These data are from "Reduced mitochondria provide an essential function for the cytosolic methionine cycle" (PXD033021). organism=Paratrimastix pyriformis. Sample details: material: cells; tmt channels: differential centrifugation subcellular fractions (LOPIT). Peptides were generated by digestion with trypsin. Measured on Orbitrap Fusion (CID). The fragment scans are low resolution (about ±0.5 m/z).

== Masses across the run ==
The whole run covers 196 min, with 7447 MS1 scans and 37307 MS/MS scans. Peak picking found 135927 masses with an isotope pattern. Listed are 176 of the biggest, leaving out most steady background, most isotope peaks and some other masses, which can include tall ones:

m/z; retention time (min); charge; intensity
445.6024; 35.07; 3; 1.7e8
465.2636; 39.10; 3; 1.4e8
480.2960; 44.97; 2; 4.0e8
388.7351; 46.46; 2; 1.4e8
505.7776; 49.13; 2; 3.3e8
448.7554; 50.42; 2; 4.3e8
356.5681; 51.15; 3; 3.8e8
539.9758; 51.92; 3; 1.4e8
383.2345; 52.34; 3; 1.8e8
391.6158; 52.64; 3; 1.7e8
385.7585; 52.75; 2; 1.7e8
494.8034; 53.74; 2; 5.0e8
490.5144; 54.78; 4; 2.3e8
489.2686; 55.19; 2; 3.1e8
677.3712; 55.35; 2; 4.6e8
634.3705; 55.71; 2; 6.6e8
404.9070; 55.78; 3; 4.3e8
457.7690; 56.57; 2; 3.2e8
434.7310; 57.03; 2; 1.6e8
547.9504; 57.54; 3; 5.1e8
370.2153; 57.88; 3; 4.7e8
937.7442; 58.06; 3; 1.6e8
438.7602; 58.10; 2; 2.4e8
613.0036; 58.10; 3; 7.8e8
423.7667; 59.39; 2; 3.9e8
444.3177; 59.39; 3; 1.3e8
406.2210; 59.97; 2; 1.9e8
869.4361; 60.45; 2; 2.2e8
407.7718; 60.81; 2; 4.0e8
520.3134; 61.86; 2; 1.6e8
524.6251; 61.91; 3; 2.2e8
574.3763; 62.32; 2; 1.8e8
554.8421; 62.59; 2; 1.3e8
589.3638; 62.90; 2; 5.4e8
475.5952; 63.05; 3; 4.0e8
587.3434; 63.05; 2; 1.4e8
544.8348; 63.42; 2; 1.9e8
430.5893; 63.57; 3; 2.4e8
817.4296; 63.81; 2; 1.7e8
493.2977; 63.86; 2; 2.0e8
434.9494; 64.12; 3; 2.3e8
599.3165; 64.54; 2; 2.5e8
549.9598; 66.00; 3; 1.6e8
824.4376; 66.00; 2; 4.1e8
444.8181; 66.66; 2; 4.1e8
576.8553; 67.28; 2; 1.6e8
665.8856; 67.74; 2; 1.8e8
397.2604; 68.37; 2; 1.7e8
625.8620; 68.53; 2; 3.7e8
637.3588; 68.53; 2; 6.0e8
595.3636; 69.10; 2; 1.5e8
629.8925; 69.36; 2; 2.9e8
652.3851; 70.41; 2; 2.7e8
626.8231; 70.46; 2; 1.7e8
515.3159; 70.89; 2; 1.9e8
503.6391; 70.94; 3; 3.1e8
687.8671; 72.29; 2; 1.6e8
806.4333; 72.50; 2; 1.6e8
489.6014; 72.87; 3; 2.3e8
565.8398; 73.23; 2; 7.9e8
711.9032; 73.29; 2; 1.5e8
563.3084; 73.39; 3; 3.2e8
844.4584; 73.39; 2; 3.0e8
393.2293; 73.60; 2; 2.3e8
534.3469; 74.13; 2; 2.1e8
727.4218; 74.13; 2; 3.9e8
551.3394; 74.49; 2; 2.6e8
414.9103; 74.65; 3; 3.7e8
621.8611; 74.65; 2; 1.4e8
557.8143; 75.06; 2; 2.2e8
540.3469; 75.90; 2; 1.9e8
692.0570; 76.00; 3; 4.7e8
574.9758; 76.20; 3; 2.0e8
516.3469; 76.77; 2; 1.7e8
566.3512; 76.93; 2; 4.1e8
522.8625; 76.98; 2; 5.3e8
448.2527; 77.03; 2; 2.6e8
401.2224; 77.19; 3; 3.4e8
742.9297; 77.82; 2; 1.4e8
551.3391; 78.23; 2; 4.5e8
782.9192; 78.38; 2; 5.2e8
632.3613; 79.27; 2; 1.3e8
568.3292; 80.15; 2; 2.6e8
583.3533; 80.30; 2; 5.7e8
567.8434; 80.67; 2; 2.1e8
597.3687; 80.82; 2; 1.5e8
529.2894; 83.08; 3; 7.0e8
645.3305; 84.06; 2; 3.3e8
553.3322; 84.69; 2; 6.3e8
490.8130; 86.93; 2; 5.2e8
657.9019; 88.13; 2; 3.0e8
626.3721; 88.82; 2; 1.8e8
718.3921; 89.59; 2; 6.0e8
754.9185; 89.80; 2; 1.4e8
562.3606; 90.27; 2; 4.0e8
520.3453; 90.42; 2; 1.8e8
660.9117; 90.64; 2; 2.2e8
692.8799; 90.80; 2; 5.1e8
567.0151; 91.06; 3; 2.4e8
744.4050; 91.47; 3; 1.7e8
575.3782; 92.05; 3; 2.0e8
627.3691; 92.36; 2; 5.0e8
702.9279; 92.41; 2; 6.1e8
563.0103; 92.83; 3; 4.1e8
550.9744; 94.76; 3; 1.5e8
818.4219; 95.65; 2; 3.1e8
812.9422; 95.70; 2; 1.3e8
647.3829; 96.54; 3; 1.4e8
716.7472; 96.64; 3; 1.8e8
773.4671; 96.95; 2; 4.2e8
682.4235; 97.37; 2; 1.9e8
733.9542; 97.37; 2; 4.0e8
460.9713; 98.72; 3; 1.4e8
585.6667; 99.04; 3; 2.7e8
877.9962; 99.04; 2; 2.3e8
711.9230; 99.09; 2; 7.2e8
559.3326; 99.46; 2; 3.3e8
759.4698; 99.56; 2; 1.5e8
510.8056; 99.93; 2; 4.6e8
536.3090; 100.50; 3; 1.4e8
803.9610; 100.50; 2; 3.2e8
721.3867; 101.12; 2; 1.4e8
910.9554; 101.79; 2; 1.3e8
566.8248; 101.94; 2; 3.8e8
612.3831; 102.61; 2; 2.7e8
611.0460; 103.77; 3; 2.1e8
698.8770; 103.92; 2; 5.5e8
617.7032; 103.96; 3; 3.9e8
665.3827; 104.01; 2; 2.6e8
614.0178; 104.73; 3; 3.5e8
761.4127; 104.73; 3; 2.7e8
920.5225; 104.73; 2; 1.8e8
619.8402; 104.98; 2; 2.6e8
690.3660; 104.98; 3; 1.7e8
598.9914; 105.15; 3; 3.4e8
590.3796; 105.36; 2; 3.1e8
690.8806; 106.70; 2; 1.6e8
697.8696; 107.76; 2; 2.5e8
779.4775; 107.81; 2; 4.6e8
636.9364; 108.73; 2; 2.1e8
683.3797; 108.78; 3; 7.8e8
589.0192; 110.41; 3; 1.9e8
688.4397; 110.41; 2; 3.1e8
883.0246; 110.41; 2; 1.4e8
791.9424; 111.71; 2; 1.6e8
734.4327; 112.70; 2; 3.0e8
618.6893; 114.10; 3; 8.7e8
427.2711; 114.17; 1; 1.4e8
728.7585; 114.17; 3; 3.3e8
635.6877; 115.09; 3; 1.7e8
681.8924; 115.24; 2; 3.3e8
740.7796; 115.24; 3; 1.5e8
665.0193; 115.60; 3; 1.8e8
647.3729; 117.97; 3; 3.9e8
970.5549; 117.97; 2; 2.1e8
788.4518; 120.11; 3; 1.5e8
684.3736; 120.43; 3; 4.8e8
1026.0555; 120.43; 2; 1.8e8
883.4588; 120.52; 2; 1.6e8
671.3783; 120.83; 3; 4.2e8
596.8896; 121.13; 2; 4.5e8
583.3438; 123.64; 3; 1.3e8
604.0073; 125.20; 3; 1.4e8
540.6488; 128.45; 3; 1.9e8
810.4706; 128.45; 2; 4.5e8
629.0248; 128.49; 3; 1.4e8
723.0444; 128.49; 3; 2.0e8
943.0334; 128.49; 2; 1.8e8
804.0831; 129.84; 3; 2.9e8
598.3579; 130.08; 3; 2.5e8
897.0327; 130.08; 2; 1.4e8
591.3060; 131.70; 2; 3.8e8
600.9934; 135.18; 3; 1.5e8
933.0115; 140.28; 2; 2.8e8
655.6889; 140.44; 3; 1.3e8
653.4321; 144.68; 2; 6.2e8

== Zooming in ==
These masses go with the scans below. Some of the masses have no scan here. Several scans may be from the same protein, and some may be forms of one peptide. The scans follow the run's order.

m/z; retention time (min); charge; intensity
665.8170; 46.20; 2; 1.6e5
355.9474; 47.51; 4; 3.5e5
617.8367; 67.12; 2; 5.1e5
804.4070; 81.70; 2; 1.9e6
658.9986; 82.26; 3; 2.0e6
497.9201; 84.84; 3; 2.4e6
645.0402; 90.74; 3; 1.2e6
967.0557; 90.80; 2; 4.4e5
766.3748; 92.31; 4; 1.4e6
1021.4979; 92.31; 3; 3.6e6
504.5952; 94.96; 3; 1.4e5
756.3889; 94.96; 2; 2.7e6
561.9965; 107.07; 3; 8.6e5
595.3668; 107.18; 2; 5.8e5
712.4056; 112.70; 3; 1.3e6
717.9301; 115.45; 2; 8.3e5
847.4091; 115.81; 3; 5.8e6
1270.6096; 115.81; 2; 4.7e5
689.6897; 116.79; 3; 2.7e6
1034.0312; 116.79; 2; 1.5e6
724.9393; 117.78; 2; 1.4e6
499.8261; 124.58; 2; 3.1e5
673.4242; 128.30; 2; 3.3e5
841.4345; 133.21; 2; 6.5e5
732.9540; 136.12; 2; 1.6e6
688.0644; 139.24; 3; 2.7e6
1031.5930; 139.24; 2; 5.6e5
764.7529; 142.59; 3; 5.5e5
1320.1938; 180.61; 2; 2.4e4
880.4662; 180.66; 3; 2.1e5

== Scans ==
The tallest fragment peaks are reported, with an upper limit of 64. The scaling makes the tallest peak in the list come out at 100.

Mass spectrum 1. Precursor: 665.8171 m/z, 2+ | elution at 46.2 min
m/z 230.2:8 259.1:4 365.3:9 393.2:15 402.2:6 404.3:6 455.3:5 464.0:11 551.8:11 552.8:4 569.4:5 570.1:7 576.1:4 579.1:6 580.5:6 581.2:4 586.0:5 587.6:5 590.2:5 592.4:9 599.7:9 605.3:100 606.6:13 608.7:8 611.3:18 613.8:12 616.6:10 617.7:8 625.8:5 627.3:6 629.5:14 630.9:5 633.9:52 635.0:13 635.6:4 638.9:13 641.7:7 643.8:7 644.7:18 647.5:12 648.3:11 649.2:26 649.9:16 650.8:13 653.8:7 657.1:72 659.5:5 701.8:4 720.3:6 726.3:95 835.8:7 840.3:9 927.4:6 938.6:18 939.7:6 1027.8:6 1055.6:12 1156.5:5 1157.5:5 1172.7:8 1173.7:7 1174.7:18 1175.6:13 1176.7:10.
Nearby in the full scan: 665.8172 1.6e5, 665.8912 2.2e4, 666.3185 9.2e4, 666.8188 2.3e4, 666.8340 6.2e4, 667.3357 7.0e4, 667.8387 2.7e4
Putative IDs: {"[+229.1629]-YSMDNSQTR": "99%"}
Source protein: dTDP-glucose 4 (PAPYR_163, A0ABQ8UV16)
Interpreted peaks:
605.3 y5
726.3 b4
657.1 prec-18^2+
611.3 b3
393.2 b1
1055.6 b7
840.3 b5
365.3 a1
927.4 b6
404.3 y3
720.3 y6
1156.5 b8
259.1 y2-17

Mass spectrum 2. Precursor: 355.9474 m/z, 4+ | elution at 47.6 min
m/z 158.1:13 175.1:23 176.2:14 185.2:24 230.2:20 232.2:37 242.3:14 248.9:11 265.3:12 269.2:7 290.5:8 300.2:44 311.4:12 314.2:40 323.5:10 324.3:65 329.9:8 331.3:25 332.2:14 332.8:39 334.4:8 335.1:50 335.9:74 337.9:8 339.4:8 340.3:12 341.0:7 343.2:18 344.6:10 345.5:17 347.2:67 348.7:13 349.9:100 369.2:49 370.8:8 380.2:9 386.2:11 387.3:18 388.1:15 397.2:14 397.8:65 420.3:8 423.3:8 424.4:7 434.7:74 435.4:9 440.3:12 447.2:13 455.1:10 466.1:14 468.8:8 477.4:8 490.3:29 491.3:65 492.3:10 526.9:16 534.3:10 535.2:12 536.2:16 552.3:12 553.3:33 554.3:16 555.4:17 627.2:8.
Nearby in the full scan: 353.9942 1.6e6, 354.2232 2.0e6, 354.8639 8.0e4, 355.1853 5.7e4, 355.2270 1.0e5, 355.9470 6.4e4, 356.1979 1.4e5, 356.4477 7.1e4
Putative IDs: {"[+229.1629]-EMHLQLAHGR": "99%"}
Source protein: GPI transamidase component PIG-T (PAPYR_3965, A0ABQ8UN67)
Interpreted peaks:
434.7 b5^2+
397.8 y7^2+
491.3 b6^2+
369.2 y3
314.2 b3^2+
232.2 y2
553.3 y5
490.3 b2
331.3 a1
175.1 y1
526.9 b7^2+
554.3 y5 13C
158.1 y1-17
440.3 y4
370.8 b4^2+
627.2 b3
341.0 y6^2+

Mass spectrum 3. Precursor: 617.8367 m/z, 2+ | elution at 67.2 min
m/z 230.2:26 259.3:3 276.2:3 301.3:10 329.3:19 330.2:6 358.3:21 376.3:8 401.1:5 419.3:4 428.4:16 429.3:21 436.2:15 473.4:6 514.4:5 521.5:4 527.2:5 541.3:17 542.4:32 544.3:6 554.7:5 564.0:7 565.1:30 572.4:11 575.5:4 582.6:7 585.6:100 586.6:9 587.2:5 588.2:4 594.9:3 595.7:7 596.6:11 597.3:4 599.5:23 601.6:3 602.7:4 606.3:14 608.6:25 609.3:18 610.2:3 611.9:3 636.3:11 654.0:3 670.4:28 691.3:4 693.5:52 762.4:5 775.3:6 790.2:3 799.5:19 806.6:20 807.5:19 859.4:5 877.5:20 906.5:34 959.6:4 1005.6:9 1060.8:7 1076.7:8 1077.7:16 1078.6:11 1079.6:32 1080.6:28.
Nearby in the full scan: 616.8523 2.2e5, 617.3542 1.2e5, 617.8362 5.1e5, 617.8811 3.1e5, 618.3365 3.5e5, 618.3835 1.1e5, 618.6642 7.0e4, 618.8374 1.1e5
Putative IDs: {"[+229.1629]-VVLEEC[+57.0215]TR": "99%"}
Source protein: F-box domain-containing protein (PAPYR_8058, A0ABQ8UIL6)
Interpreted peaks:
906.5 y7
565.1 y4
670.4 b4
329.3 b1
799.5 b5
541.3 b3
428.4 b2
436.2 y3
301.3 a1
419.3 y3-17
959.6 b6
259.3 y2-17
276.2 y2

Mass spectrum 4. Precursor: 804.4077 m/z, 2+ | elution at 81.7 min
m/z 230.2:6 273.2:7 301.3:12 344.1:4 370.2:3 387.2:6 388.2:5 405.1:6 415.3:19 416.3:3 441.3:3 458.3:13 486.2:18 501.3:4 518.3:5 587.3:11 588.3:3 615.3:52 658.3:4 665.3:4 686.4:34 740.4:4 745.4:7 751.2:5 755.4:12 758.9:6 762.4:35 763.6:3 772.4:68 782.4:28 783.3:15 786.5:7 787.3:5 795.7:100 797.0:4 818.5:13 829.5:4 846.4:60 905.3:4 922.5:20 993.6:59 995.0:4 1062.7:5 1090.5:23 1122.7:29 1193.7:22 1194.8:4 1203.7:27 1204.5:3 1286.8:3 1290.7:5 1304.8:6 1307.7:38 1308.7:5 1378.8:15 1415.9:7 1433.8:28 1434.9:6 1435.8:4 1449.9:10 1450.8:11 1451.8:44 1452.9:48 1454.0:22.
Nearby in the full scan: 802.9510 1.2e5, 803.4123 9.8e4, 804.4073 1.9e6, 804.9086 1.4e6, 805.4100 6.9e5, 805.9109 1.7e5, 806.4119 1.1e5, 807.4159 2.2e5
Putative IDs: {"[+229.1629]-ANAEAC[+57.0215]PFLTER": "99%"}
Source protein: Thioredoxin domain (PAPYR_7167, A0ABQ8UDM0)
Interpreted peaks:
795.7 prec-18^2+
846.4 b6
993.6 y8
615.3 b4
1307.7 y11
762.4 y6
686.4 b5
1122.7 y9
1433.8 b11
1203.7 b9
1090.5 b8
1193.7 y10
922.5 y7
415.3 b2
486.2 b3
458.3 a3
818.5 a6
301.3 b1
587.3 a4
745.4 y6-17
273.2 a1
1415.9 b11-18
405.1 y3
1304.8 b10
1434.9 b11 13C
1308.7 y11 13C
1290.7 y11-17
1062.7 a8
518.3 y4
658.3 a5
665.3 y5
1194.8 y10 13C
501.3 y4-17
829.5 b6-17
763.6 y6 13C
416.3 b2 13C
1286.8 b10-18

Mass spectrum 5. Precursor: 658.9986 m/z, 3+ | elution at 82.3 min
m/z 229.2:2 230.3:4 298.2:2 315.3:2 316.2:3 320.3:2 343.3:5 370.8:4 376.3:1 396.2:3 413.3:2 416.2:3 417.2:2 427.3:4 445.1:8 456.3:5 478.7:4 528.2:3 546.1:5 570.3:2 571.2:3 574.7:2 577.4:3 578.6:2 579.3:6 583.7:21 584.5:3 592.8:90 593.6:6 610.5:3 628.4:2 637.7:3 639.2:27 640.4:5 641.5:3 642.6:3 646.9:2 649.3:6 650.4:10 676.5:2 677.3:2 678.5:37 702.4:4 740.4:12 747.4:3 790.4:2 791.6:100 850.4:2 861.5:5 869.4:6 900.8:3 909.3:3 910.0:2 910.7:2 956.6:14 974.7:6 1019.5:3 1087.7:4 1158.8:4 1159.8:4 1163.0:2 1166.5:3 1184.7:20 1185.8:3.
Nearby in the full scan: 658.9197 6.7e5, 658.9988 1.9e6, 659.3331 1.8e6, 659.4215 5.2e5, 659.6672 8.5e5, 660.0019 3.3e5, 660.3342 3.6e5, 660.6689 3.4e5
Putative IDs: {"[+229.1629]-ADYVIPMSETPEHTR": "99%"}
Source protein: Atrazine chlorohydrolase (PAPYR_8867, A0ABQ8U9P2)
Interpreted peaks:
791.6 b5
592.8 y10^2+
678.5 b4
639.2 y5
583.7 y10-18^2+
1184.7 y10
956.6 y8
740.4 y6
650.4 a4
649.3 y11^2+
869.4 y7
579.3 b3
640.4 y5 13C
478.7 y8^2+
1087.7 y9
1185.8 y10 13C
416.2 b2
1019.5 b7
413.3 y3

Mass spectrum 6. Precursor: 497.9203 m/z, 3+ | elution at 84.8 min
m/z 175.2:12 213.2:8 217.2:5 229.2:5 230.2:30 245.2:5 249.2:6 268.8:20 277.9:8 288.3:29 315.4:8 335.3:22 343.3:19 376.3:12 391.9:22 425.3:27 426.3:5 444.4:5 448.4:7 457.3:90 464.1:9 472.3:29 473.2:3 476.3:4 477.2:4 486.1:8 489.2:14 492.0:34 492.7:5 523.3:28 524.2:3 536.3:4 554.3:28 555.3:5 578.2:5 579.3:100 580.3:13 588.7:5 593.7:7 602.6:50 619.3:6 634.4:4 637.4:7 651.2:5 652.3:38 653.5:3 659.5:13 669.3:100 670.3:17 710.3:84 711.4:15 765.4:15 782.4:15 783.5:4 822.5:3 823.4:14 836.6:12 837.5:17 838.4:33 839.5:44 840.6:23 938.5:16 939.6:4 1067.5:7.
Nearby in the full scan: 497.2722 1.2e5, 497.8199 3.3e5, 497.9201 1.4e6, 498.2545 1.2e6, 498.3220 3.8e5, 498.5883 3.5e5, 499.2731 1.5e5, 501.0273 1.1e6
Putative IDs: {"[+229.1629]-YADMLDEHLR": "99%"}
Source protein: Thioredoxin domain (PAPYR_7167, A0ABQ8UDM0)
Interpreted peaks:
579.3 b3
669.3 y5
457.3 y7^2+
710.3 b4
602.6 b8^2+
492.0 prec-18^3+
288.3 y2
554.3 y4
425.3 y3
335.3 y5^2+
391.9 y6^2+
670.3 y5 13C
938.5 b6
711.4 b4 13C
765.4 y6-17
782.4 y6
823.4 b5
580.3 b3 13C
659.5 b9^2+
175.2 y1
213.2 y3^2+
277.9 y4^2+
1067.5 b7
448.4 y7-18^2+
555.3 y4 13C
426.3 y3 13C
536.3 y4-18
939.6 b6 13C
783.5 y6 13C

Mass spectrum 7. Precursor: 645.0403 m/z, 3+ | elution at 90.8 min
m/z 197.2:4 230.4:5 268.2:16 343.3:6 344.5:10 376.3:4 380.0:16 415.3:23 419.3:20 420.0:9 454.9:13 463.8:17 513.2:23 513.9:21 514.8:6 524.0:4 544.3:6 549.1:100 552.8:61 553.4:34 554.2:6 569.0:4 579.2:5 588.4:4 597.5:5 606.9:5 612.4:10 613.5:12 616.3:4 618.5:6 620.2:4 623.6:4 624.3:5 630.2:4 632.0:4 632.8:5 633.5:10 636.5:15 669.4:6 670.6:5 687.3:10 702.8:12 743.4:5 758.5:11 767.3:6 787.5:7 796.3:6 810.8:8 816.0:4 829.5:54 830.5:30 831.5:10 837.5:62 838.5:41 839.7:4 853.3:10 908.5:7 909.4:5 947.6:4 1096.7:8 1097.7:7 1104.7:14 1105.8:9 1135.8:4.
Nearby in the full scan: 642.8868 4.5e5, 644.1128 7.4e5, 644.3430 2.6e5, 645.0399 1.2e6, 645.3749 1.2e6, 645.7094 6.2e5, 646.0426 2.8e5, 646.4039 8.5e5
Putative IDs: {"[+229.1629]-VSVTAAAPVAPAGPTAAPR": "99%"}
Source protein: Tetratricopeptide repeat domain 4 (PAPYR_5568, A0ABQ8UM97)
Interpreted peaks:
549.1 b10^2+
837.5 y9
552.8 y12^2+
829.5 b7
838.5 y9 13C
830.5 b7 13C
415.3 b7^2+
513.2 b9^2+
419.3 y9^2+
463.8 b8^2+
380.0 b6^2+
1104.7 y12
454.9 y10^2+
758.5 b6
687.3 b5
612.4 y6
344.5 b5^2+
1105.8 y12 13C
1096.7 b10
1097.7 b10 13C
669.4 y7
343.3 y3
597.5 b11^2+
616.3 b4

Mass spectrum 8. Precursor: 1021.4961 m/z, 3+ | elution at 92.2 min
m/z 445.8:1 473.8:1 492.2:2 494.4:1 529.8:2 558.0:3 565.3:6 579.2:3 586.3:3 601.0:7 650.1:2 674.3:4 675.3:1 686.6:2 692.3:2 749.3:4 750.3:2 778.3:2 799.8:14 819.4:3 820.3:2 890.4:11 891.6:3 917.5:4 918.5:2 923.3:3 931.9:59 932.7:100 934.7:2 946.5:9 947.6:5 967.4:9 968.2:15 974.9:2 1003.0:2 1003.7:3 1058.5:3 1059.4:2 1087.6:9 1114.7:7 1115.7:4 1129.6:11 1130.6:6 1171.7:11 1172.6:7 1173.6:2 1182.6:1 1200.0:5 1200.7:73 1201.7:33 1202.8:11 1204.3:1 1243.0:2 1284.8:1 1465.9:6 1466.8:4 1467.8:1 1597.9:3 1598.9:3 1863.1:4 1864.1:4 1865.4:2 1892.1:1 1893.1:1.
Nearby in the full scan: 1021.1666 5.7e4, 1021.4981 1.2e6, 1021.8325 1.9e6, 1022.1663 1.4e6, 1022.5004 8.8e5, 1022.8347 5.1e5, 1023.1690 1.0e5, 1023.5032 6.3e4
Putative IDs: {"[+229.1629]-DTEEDAPAAAPPAPESLGPAPAQASSETR": "99%"}
Source protein: SH3 domain-containing protein (PAPYR_6438, A0ABQ8UF51)
Interpreted peaks:
1200.7 b10
931.9 y19^2+
1201.7 b10 13C
799.8 y16^2+
1129.6 b9
890.4 b6
1171.7 y12
946.5 y9 or b17^2+
967.4 y20^2+
1114.7 y11
1172.6 y12 13C
1465.9 b13
1130.6 b9 13C
565.3 b9^2+
1864.1 y19 13C
1115.7 y11 13C
1466.8 b13 13C
1863.1 y19
558.0 y11^2+
819.4 b5
891.6 b6 13C
1598.9 y16 13C
1597.9 y16
1058.5 b8
579.2 y5
529.8 b8^2+
1003.0 y21^2+
1059.4 b8 13C
820.3 b5 13C
1284.8 y13

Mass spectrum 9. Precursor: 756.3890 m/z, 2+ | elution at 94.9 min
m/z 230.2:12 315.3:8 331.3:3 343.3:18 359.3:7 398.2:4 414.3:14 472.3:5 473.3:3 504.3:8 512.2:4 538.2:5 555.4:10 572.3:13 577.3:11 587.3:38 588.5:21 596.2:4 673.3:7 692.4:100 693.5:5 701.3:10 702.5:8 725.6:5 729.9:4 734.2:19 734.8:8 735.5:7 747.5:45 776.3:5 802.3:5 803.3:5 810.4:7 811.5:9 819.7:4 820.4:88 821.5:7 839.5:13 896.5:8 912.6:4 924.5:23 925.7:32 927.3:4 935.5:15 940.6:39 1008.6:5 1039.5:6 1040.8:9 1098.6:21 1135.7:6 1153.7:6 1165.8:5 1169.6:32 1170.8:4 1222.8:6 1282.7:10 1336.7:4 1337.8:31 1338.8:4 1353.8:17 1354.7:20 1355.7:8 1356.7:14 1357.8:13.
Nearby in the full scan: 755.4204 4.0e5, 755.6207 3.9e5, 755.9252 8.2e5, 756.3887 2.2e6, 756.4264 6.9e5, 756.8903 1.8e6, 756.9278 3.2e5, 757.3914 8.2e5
Putative IDs: {"[+229.1629]-LAYDFTPQGDR": "99%"}
Source protein: SH3 domain-containing protein (PAPYR_6438, A0ABQ8UF51)
Interpreted peaks:
692.4 b4
820.4 y7
747.5 prec-18^2+
940.6 b6
1169.6 y10
1337.8 b10
1098.6 y9
343.3 b1
935.5 y8
414.3 b2
572.3 y5
839.5 b5
577.3 b3
555.4 y5-17
811.5 a5
315.3 a1
673.3 y6
1222.8 b9
693.5 b4 13C
1165.8 b8
1338.8 b10 13C
912.6 a6

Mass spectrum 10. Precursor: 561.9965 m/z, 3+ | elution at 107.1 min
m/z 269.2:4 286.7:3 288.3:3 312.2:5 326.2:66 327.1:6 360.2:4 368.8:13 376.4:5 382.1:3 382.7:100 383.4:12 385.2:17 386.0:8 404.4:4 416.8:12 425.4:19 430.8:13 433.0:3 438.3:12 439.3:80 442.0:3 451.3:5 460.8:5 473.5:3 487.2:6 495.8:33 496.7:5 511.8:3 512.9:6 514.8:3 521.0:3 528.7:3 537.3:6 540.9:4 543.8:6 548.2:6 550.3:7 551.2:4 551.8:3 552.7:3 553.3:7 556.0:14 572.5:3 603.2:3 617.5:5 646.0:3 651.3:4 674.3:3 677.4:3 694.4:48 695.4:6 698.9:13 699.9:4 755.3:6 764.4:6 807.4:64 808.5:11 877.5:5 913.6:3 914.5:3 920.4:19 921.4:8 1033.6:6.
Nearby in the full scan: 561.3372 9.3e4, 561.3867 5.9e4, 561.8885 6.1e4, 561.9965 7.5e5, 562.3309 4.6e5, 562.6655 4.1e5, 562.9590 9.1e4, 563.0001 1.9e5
Putative IDs: {"[+229.1629]-AHVNLLLENYLR": "99%"}
Source protein: Tetratricopeptide repeat domain 4 (PAPYR_5568, A0ABQ8UM97)
Interpreted peaks:
382.7 b5^2+
439.3 b6^2+
326.2 b4^2+
807.4 y6
694.4 y5
495.8 b7^2+
920.4 y7
556.0 prec-18^3+
698.9 b10^2+
438.3 b2
808.5 y6 13C
921.4 y7 13C
764.4 b5
1033.6 y8
537.3 b3
695.4 y5 13C
877.5 b6
451.3 y3
460.8 y7^2+
617.5 b9^2+
404.4 y6^2+
651.3 b4
288.3 y2

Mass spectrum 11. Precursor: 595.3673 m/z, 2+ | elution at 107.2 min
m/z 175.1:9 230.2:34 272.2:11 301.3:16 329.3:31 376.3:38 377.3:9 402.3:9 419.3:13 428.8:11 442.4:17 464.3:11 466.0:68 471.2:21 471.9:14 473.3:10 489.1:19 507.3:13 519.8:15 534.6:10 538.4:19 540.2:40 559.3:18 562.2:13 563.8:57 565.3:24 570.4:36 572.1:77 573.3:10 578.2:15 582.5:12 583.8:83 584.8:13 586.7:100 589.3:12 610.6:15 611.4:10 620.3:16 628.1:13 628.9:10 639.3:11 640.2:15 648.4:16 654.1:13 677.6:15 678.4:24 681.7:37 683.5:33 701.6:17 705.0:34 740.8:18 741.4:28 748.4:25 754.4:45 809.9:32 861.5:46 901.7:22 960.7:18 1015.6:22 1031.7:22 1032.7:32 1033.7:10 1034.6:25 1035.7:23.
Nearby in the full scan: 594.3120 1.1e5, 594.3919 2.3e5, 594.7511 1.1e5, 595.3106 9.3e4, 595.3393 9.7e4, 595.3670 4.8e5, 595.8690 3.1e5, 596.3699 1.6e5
Putative IDs: {"[+229.1629]-VLQLAFNR": "98%"}
Source protein: Rab-GAP TBC domain-containing protein (PAPYR_7853, A0ABQ8UHL5)
Interpreted peaks:
586.7 prec-18^2+
861.5 y7
754.4 b5
570.4 b3
683.5 b4
329.3 b1
748.4 y6
1015.6 b7
901.7 b6
442.4 b2
301.3 a1
620.3 y5
507.3 y4
272.2 y2-17
175.1 y1

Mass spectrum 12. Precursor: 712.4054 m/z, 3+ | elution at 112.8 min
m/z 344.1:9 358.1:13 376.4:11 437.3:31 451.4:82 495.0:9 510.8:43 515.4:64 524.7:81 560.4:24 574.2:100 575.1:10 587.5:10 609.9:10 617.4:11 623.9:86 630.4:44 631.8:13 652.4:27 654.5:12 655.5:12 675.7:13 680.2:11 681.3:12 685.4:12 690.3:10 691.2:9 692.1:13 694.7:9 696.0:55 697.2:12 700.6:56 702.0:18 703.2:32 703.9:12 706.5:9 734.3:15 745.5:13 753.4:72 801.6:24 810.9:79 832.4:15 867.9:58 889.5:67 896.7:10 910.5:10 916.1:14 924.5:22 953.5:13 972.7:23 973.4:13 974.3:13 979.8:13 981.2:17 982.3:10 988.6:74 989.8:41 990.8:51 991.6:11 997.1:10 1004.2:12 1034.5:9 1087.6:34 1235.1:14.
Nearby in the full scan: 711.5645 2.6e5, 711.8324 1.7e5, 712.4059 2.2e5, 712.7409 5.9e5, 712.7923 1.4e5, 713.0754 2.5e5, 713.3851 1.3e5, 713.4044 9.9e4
Putative IDs: {"[+229.1629]-K[+229.1629]QWFVVGSDDNILR": "99%"}
Source protein: Coatomer subunit beta' (PAPYR_10407, A0ABQ9YMM1)
Interpreted peaks:
623.9 b6^2+
451.4 b3^2+
810.9 b10^2+
988.6 y9
753.4 b9^2+
889.5 y8
515.4 y4
867.9 b11^2+
696.0 b8^2+
630.4 y5
1087.6 y10
652.4 b7^2+
924.5 b12^2+
981.2 b13^2+
832.4 y7
745.5 y6
587.5 b1
706.5 prec-18^3+
495.0 y9^2+

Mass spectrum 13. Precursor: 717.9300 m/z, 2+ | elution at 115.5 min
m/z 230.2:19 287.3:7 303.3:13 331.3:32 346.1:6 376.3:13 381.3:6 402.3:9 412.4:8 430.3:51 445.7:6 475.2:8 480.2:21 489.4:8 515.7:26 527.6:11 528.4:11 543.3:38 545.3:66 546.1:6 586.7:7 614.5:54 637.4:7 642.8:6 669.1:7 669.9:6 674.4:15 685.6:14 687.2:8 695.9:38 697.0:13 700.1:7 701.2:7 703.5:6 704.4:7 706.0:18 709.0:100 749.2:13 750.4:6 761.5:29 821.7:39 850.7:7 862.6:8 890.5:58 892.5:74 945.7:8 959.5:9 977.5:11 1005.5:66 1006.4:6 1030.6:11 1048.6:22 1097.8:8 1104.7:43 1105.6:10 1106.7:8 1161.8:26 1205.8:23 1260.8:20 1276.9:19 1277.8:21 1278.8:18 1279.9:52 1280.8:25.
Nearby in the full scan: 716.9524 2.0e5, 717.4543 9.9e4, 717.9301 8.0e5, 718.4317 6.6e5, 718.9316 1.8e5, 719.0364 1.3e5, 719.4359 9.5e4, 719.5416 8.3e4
Putative IDs: {"[+229.1629]-TVIAFESAIVR": "99%"}
Source protein: Coatomer subunit beta' (PAPYR_10407, A0ABQ9YMM1)
Interpreted peaks:
709.0 prec-18^2+
892.5 y8
1005.5 y9
545.3 y5
890.5 b6
614.5 b4
430.3 b2
1104.7 y10
821.7 y7
543.3 b3
331.3 b1
761.5 b5
1161.8 b9
1048.6 b8
1260.8 b10
674.4 y6
303.3 a1
977.5 b7
1030.6 b8-18
1105.6 y10 13C
402.3 a2
959.5 b7-18
412.4 b2-18
862.6 a6
546.1 y5 13C
1006.4 y9 13C

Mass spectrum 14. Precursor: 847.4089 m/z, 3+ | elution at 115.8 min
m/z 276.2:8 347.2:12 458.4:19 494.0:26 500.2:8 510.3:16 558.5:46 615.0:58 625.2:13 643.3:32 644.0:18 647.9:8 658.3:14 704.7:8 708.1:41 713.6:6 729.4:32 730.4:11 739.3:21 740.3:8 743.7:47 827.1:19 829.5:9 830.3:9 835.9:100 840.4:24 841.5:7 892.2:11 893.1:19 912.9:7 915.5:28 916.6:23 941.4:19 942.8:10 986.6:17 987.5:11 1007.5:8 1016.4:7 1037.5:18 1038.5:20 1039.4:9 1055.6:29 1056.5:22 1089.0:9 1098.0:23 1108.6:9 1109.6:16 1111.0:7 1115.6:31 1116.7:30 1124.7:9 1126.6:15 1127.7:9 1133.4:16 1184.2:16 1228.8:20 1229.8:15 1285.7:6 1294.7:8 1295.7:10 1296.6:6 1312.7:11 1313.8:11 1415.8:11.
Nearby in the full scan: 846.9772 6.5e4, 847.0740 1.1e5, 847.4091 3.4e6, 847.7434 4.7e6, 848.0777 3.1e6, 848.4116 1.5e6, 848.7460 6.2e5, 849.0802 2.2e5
Putative IDs: {"[+229.1629]-AEEVAWAELGEANTTNDYATR": "99%"}
Source protein: Coatomer subunit beta' (PAPYR_10407, A0ABQ9YMM1)
Interpreted peaks:
615.0 b9^2+
743.7 b12^2+
558.5 b8^2+
708.1 b11^2+
729.4 b5
643.3 b10^2+
1115.6 b8
1055.6 y9
915.5 b6
494.0 b7^2+
840.4 y7
1056.5 y9 13C
739.3 y6
1228.8 b9
1038.5 y9-17
941.4 y8
458.4 b6^2+
1037.5 y9-18
986.6 b7
1133.4 b19^2+
510.3 y4
1229.8 b9 13C
1126.6 y10
658.3 b4
625.2 y5
347.2 y3
1312.7 y12
987.5 b7 13C
1313.8 y12 13C
730.4 b5 13C
1039.4 y9-17 13C
1127.7 y10 13C
740.3 y6 13C
647.9 y12-18^2+
276.2 y2
1294.7 y12-18
841.5 y7 13C
1285.7 b10
713.6 y13^2+

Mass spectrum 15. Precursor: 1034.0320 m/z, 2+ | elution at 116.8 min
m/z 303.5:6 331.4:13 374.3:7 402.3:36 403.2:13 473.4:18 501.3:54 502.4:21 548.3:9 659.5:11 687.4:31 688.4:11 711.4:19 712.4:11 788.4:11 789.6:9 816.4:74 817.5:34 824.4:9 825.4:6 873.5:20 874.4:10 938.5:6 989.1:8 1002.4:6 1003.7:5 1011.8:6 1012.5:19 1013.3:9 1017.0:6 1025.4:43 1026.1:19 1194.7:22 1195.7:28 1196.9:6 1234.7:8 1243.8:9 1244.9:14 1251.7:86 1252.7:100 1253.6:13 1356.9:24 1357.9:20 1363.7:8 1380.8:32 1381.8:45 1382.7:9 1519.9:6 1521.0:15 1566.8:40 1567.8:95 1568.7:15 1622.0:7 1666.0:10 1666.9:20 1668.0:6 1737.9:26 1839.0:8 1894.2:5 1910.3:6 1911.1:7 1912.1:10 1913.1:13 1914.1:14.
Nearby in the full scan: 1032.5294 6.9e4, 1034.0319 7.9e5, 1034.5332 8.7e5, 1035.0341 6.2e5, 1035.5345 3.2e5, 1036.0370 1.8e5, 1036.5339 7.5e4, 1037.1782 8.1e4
Putative IDs: {"[+229.1629]-TAVWEGPC[+57.0215]LIYTNSAR": "99%"}
Source protein: Coatomer subunit beta' (PAPYR_10407, A0ABQ9YMM1)
Interpreted peaks:
1251.7 y11
816.4 b5
501.3 b3
1025.4 prec-18^2+
1566.8 y13
402.3 b2
817.5 b5 13C
1380.8 y12
687.4 b4
1194.7 y10
502.4 b3 13C
873.5 b6
711.4 y6
473.4 a3
331.4 b1
403.2 b2 13C
788.4 a5
659.5 a4
712.4 y6 13C
688.4 b4 13C
874.4 b6 13C
1666.0 y14
824.4 y7
548.3 y5
1243.8 b9
1363.7 y12-17
1234.7 y11-17
374.3 a2
1519.9 b11

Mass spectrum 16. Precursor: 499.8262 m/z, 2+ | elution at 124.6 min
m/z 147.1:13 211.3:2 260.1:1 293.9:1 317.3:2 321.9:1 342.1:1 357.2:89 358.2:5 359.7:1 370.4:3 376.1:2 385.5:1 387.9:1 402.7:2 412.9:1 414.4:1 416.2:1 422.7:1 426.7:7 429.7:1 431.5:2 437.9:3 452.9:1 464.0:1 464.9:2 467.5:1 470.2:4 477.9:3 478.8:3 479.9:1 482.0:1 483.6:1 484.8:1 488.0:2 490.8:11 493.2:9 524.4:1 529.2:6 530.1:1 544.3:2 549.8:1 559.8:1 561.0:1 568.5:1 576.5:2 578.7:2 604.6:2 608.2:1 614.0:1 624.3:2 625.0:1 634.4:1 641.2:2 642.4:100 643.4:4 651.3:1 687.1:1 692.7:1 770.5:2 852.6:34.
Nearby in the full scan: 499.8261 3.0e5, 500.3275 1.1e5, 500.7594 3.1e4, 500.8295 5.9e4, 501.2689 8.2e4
Putative IDs: {"[+229.1629]-SVIIPIQ": "99%"}
Source protein: SHSP domain-containing protein (PAPYR_7803, A0ABQ8UES4)
Interpreted peaks:
642.4 b4
357.2 y3
852.6 b6
147.1 y1
490.8 prec-18^2+
529.2 b3
358.2 y3 13C
643.4 b4 13C
470.2 y4
530.1 b3 13C

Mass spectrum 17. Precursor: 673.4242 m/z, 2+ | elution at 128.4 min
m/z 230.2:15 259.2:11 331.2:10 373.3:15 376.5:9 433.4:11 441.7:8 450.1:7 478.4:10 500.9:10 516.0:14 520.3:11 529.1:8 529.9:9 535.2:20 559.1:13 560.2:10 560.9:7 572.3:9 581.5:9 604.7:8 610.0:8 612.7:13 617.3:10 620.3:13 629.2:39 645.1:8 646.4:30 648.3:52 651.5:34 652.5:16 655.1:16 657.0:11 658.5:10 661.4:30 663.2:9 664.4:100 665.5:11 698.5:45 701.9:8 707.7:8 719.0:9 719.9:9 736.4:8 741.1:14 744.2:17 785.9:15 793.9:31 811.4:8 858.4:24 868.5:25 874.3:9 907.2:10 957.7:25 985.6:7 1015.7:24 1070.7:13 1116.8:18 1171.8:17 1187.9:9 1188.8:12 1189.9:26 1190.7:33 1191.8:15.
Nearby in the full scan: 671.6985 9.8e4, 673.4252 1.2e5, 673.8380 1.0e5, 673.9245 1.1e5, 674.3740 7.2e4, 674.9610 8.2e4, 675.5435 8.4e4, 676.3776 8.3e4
Putative IDs: {"[+229.1629]-TFGLPIVITR": "99%"}
Source protein: dTDP-glucose 4 (PAPYR_163, A0ABQ8UV16)
Interpreted peaks:
664.4 prec-18^2+
648.3 b4
698.5 y6
957.7 b7
868.5 y8
1015.7 y9
858.4 b6
535.2 b3
1171.8 b9
620.3 a4
1070.7 b8
259.2 y2-17
331.2 b1
478.4 b2
811.4 y7
450.1 a2

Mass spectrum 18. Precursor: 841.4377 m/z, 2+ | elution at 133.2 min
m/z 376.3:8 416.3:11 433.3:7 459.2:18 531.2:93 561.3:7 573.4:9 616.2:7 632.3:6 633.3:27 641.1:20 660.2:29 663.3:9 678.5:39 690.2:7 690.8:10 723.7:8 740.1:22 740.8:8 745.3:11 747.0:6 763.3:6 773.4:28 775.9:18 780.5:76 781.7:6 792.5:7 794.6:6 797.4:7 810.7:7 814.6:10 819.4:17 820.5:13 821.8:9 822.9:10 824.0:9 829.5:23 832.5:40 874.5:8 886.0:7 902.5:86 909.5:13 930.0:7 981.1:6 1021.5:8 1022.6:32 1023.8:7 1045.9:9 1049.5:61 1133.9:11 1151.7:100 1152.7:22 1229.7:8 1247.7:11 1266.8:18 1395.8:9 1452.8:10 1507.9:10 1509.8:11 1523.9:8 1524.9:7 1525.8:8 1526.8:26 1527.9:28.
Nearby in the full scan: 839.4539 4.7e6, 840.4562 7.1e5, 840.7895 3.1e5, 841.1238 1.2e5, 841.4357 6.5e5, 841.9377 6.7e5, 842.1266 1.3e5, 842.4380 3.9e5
Putative IDs: {"[+229.1629]-GEDELEFPTFLR": "99%"}
Source protein: F-box domain-containing protein (PAPYR_8058, A0ABQ8UIL6)
Interpreted peaks:
1151.7 y9
531.2 b3
902.5 b6
780.5 y6
1049.5 b7
832.5 prec-18^2+
1022.6 y8
660.2 b4
773.4 b5
633.3 y5
1152.7 y9 13C
1266.8 y10
909.5 y7
745.3 a5
416.3 b2
1247.7 b9
1507.9 b11
1395.8 y11
1229.7 b9-18
874.5 a6
1021.5 a7
1023.8 y8 13C
616.2 y5-17
632.3 a4

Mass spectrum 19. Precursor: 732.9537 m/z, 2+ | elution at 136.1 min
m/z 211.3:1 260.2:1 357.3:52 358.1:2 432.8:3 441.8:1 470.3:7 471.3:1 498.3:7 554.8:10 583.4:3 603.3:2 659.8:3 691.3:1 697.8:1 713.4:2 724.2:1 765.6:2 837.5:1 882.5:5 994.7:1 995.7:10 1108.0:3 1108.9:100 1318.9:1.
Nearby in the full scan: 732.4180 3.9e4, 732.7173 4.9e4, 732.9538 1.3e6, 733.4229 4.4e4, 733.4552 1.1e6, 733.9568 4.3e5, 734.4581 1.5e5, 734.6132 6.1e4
Relative to scan 16, this peptide measures about 466.26 Da heavier. Shared peaks include scan 16's y3 and y4. Shifted by that mass: that scan's b3 to 995.7 (b8 here), b4 to 1108.9 (b9 here), b6 to 1318.9 (b11 here).
Putative IDs: {"[+229.1629]-AVAPQSVIIPIQ": "99%"}
Source protein: SHSP domain-containing protein (PAPYR_7803, A0ABQ8UES4)
Interpreted peaks:
1108.9 b9
357.3 y3
995.7 b8
470.3 y4
882.5 b7
583.4 y5
358.1 y3 13C
765.6 b6-18
260.2 y2
1318.9 b11

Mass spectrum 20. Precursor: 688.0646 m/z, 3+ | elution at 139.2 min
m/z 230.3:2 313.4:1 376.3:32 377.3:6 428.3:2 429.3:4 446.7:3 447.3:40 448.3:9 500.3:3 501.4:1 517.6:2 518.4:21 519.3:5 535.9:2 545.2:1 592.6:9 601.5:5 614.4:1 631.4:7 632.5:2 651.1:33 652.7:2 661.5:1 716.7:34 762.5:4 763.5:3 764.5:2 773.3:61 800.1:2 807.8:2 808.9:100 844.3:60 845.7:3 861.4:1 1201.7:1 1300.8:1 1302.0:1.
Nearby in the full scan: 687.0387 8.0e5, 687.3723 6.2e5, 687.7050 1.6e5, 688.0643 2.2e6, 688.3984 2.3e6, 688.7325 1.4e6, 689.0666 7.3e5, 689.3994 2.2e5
Putative IDs: {"[+229.1629]-VVWSDQGSLVMLAAK[+229.1629]": "99%"}
Source protein: Coatomer subunit beta' (PAPYR_10407, A0ABQ9YMM1)
Interpreted peaks:
808.9 b13^2+
773.3 b12^2+
844.3 b14^2+
447.3 y2
716.7 b11^2+
651.1 b10^2+
376.3 y1
518.4 y3
592.6 b9-18^2+
448.3 y2 13C
631.4 y4
377.3 y1 13C
519.3 y3 13C
601.5 b9^2+
429.3 y2-18
762.5 y5
500.3 y3-18
763.5 y5 13C
632.5 y4 13C
535.9 b8-18^2+
428.3 b2
1201.7 b9
1300.8 b10

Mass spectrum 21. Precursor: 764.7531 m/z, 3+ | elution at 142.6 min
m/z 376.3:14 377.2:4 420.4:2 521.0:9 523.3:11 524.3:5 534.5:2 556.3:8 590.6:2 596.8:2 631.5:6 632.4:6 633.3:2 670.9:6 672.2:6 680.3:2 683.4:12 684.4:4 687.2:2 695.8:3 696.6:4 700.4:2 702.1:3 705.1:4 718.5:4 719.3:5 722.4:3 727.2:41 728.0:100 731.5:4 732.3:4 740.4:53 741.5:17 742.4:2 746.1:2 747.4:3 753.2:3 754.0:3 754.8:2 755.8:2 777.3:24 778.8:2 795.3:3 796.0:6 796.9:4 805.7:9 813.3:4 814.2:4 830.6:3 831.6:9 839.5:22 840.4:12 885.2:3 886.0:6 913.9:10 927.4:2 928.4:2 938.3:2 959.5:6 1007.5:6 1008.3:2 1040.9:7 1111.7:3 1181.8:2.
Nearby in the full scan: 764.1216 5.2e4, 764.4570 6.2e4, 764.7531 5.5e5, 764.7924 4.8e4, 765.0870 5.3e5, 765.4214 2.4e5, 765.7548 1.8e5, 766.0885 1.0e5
Putative IDs: {"[+229.1629]-NLENLNLADNLVGC[+57.0215]FK[+229.1629]": "99%"}
Source protein: Rab-GAP TBC domain-containing protein (PAPYR_7853, A0ABQ8UHL5)
Interpreted peaks:
740.4 y4
727.2 b11^2+
777.3 b12^2+
839.5 y5
741.5 y4 13C
376.3 y1
840.4 y5 13C
523.3 y2
521.0 b7^2+
805.7 b13^2+
670.9 b10^2+
524.3 y2 13C
377.2 y1 13C
1111.7 b8
722.4 y4-18
700.4 b4
927.4 b6

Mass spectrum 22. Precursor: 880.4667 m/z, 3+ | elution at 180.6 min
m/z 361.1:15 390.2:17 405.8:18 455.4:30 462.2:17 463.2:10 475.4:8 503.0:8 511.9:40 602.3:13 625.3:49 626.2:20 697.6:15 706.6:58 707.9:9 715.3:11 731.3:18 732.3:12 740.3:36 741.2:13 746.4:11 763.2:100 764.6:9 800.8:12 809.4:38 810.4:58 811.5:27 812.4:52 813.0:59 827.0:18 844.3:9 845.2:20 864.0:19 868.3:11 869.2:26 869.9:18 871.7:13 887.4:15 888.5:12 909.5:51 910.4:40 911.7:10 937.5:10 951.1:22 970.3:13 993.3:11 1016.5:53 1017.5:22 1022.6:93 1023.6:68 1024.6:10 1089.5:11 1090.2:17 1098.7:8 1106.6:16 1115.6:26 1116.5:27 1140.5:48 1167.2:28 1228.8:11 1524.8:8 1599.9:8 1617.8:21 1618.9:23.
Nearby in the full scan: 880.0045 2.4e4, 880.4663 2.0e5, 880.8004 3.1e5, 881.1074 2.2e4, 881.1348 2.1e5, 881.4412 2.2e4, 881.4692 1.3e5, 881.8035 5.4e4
Putative IDs: {"[+229.1629]-LADPALVLPEYLVEFDYTADR": "99%"}
Source protein: Rab-GAP TBC domain-containing protein (PAPYR_7853, A0ABQ8UHL5)
Interpreted peaks:
763.2 b12^2+
1022.6 b8
1023.6 b8 13C
810.4 b6
706.6 b11^2+
1016.5 y8
812.4 b13^2+
909.5 b7
625.3 y5
1140.5 b18^2+
511.9 b8^2+
809.4 y13^2+
740.3 y6
455.4 b7^2+
811.5 b6 13C
1115.6 y9
1618.9 y13 13C
1017.5 y8 13C
1617.8 y13
626.2 y5 13C
462.2 y4
697.6 b5 or b11-18^2+
361.1 y3
887.4 y7
741.2 y6 13C
868.3 b14-18^2+
1228.8 y10
1089.5 b17^2+
1098.7 y9-17
1524.8 b12
1599.9 y13-18

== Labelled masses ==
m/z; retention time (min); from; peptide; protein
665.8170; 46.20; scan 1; [+229.1629]-YSMDNSQTR; dTDP-glucose 4 (A0ABQ8UV16)
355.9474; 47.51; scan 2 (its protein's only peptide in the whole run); [+229.1629]-EMHLQLAHGR; GPI transamidase component PIG-T (A0ABQ8UN67) (rests on one peptide)
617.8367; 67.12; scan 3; [+229.1629]-VVLEEC[+57.0215]TR; F-box domain-containing protein (A0ABQ8UIL6)
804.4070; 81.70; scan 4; [+229.1629]-ANAEAC[+57.0215]PFLTER; Thioredoxin domain (A0ABQ8UDM0)
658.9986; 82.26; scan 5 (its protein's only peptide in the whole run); [+229.1629]-ADYVIPMSETPEHTR; Atrazine chlorohydrolase (A0ABQ8U9P2) (rests on one peptide)
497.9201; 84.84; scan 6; [+229.1629]-YADMLDEHLR; Thioredoxin domain (A0ABQ8UDM0)
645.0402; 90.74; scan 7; [+229.1629]-VSVTAAAPVAPAGPTAAPR; Tetratricopeptide repeat domain 4 (A0ABQ8UM97)
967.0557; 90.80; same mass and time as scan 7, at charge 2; [+229.1629]-VSVTAAAPVAPAGPTAAPR; Tetratricopeptide repeat domain 4 (A0ABQ8UM97)
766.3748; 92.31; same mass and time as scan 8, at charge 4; [+229.1629]-DTEEDAPAAAPPAPESLGPAPAQASSETR; SH3 domain-containing protein (A0ABQ8UF51)
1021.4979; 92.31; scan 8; [+229.1629]-DTEEDAPAAAPPAPESLGPAPAQASSETR; SH3 domain-containing protein (A0ABQ8UF51)
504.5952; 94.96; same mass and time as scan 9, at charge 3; [+229.1629]-LAYDFTPQGDR; SH3 domain-containing protein (A0ABQ8UF51)
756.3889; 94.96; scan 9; [+229.1629]-LAYDFTPQGDR; SH3 domain-containing protein (A0ABQ8UF51)
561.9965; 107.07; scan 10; [+229.1629]-AHVNLLLENYLR; Tetratricopeptide repeat domain 4 (A0ABQ8UM97)
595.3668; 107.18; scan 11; [+229.1629]-VLQLAFNR; Rab-GAP TBC domain-containing protein (A0ABQ8UHL5)
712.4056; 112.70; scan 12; [+229.1629]-K[+229.1629]QWFVVGSDDNILR; Coatomer subunit beta' (A0ABQ9YMM1)
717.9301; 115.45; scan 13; [+229.1629]-TVIAFESAIVR; Coatomer subunit beta' (A0ABQ9YMM1)
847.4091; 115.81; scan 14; [+229.1629]-AEEVAWAELGEANTTNDYATR; Coatomer subunit beta' (A0ABQ9YMM1)
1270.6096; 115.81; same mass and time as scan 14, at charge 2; [+229.1629]-AEEVAWAELGEANTTNDYATR; Coatomer subunit beta' (A0ABQ9YMM1)
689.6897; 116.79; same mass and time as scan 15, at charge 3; [+229.1629]-TAVWEGPC[+57.0215]LIYTNSAR; Coatomer subunit beta' (A0ABQ9YMM1)
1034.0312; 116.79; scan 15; [+229.1629]-TAVWEGPC[+57.0215]LIYTNSAR; Coatomer subunit beta' (A0ABQ9YMM1)
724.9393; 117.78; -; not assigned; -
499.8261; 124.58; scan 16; [+229.1629]-SVIIPIQ; SHSP domain-containing protein (A0ABQ8UES4)
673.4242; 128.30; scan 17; [+229.1629]-TFGLPIVITR; dTDP-glucose 4 (A0ABQ8UV16)
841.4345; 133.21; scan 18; [+229.1629]-GEDELEFPTFLR; F-box domain-containing protein (A0ABQ8UIL6)
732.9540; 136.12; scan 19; [+229.1629]-AVAPQSVIIPIQ; SHSP domain-containing protein (A0ABQ8UES4)
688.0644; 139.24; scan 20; [+229.1629]-VVWSDQGSLVMLAAK[+229.1629]; Coatomer subunit beta' (A0ABQ9YMM1)
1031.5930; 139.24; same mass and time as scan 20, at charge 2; [+229.1629]-VVWSDQGSLVMLAAK[+229.1629]; Coatomer subunit beta' (A0ABQ9YMM1)
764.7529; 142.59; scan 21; [+229.1629]-NLENLNLADNLVGC[+57.0215]FK[+229.1629]; Rab-GAP TBC domain-containing protein (A0ABQ8UHL5)
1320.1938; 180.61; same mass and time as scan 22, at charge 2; [+229.1629]-LADPALVLPEYLVEFDYTADR; Rab-GAP TBC domain-containing protein (A0ABQ8UHL5)
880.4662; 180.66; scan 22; [+229.1629]-LADPALVLPEYLVEFDYTADR; Rab-GAP TBC domain-containing protein (A0ABQ8UHL5)

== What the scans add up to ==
- Scans 1 and 17: 2 peptides of dTDP-glucose 4 (PAPYR_163, A0ABQ8UV16). These scans cover residues 196-205 and 309-317 of its 375 residues.
- Scans 3 and 18: 2 peptides of F-box domain-containing protein (PAPYR_8058, A0ABQ8UIL6). These scans cover residues 91-102 and 428-435 of its 2027 residues.
- Scans 4 and 6: 2 peptides of Thioredoxin domain (PAPYR_7167, A0ABQ8UDM0). These scans cover residues 94-103 and 117-128 of its 189 residues.
- Scans 7 and 10: 2 peptides of Tetratricopeptide repeat domain 4 (PAPYR_5568, A0ABQ8UM97). These scans cover residues 111-122 and 220-238 of its 470 residues.
- Scans 8 and 9: 2 peptides of SH3 domain-containing protein (PAPYR_6438, A0ABQ8UF51). These scans cover residues 1517-1545 and 1788-1798 of its 1843 residues.
- Scans 11, 21 and 22: 3 peptides of Rab-GAP TBC domain-containing protein (PAPYR_7853, A0ABQ8UHL5). These scans cover residues 166-181, 618-638 and 1612-1619 of its 4753 residues.
- Scans 12, 13, 14, 15 and 20: 5 peptides of Coatomer subunit beta' (PAPYR_10407, A0ABQ9YMM1). These scans cover residues 21-34, 428-448, 510-524, 709-724 and 770-780 of its 837 residues.
- Scans 16 and 19: 2 peptides of SHSP domain-containing protein (PAPYR_7803, A0ABQ8UES4). These scans cover residues 581-592 of its 592 residues.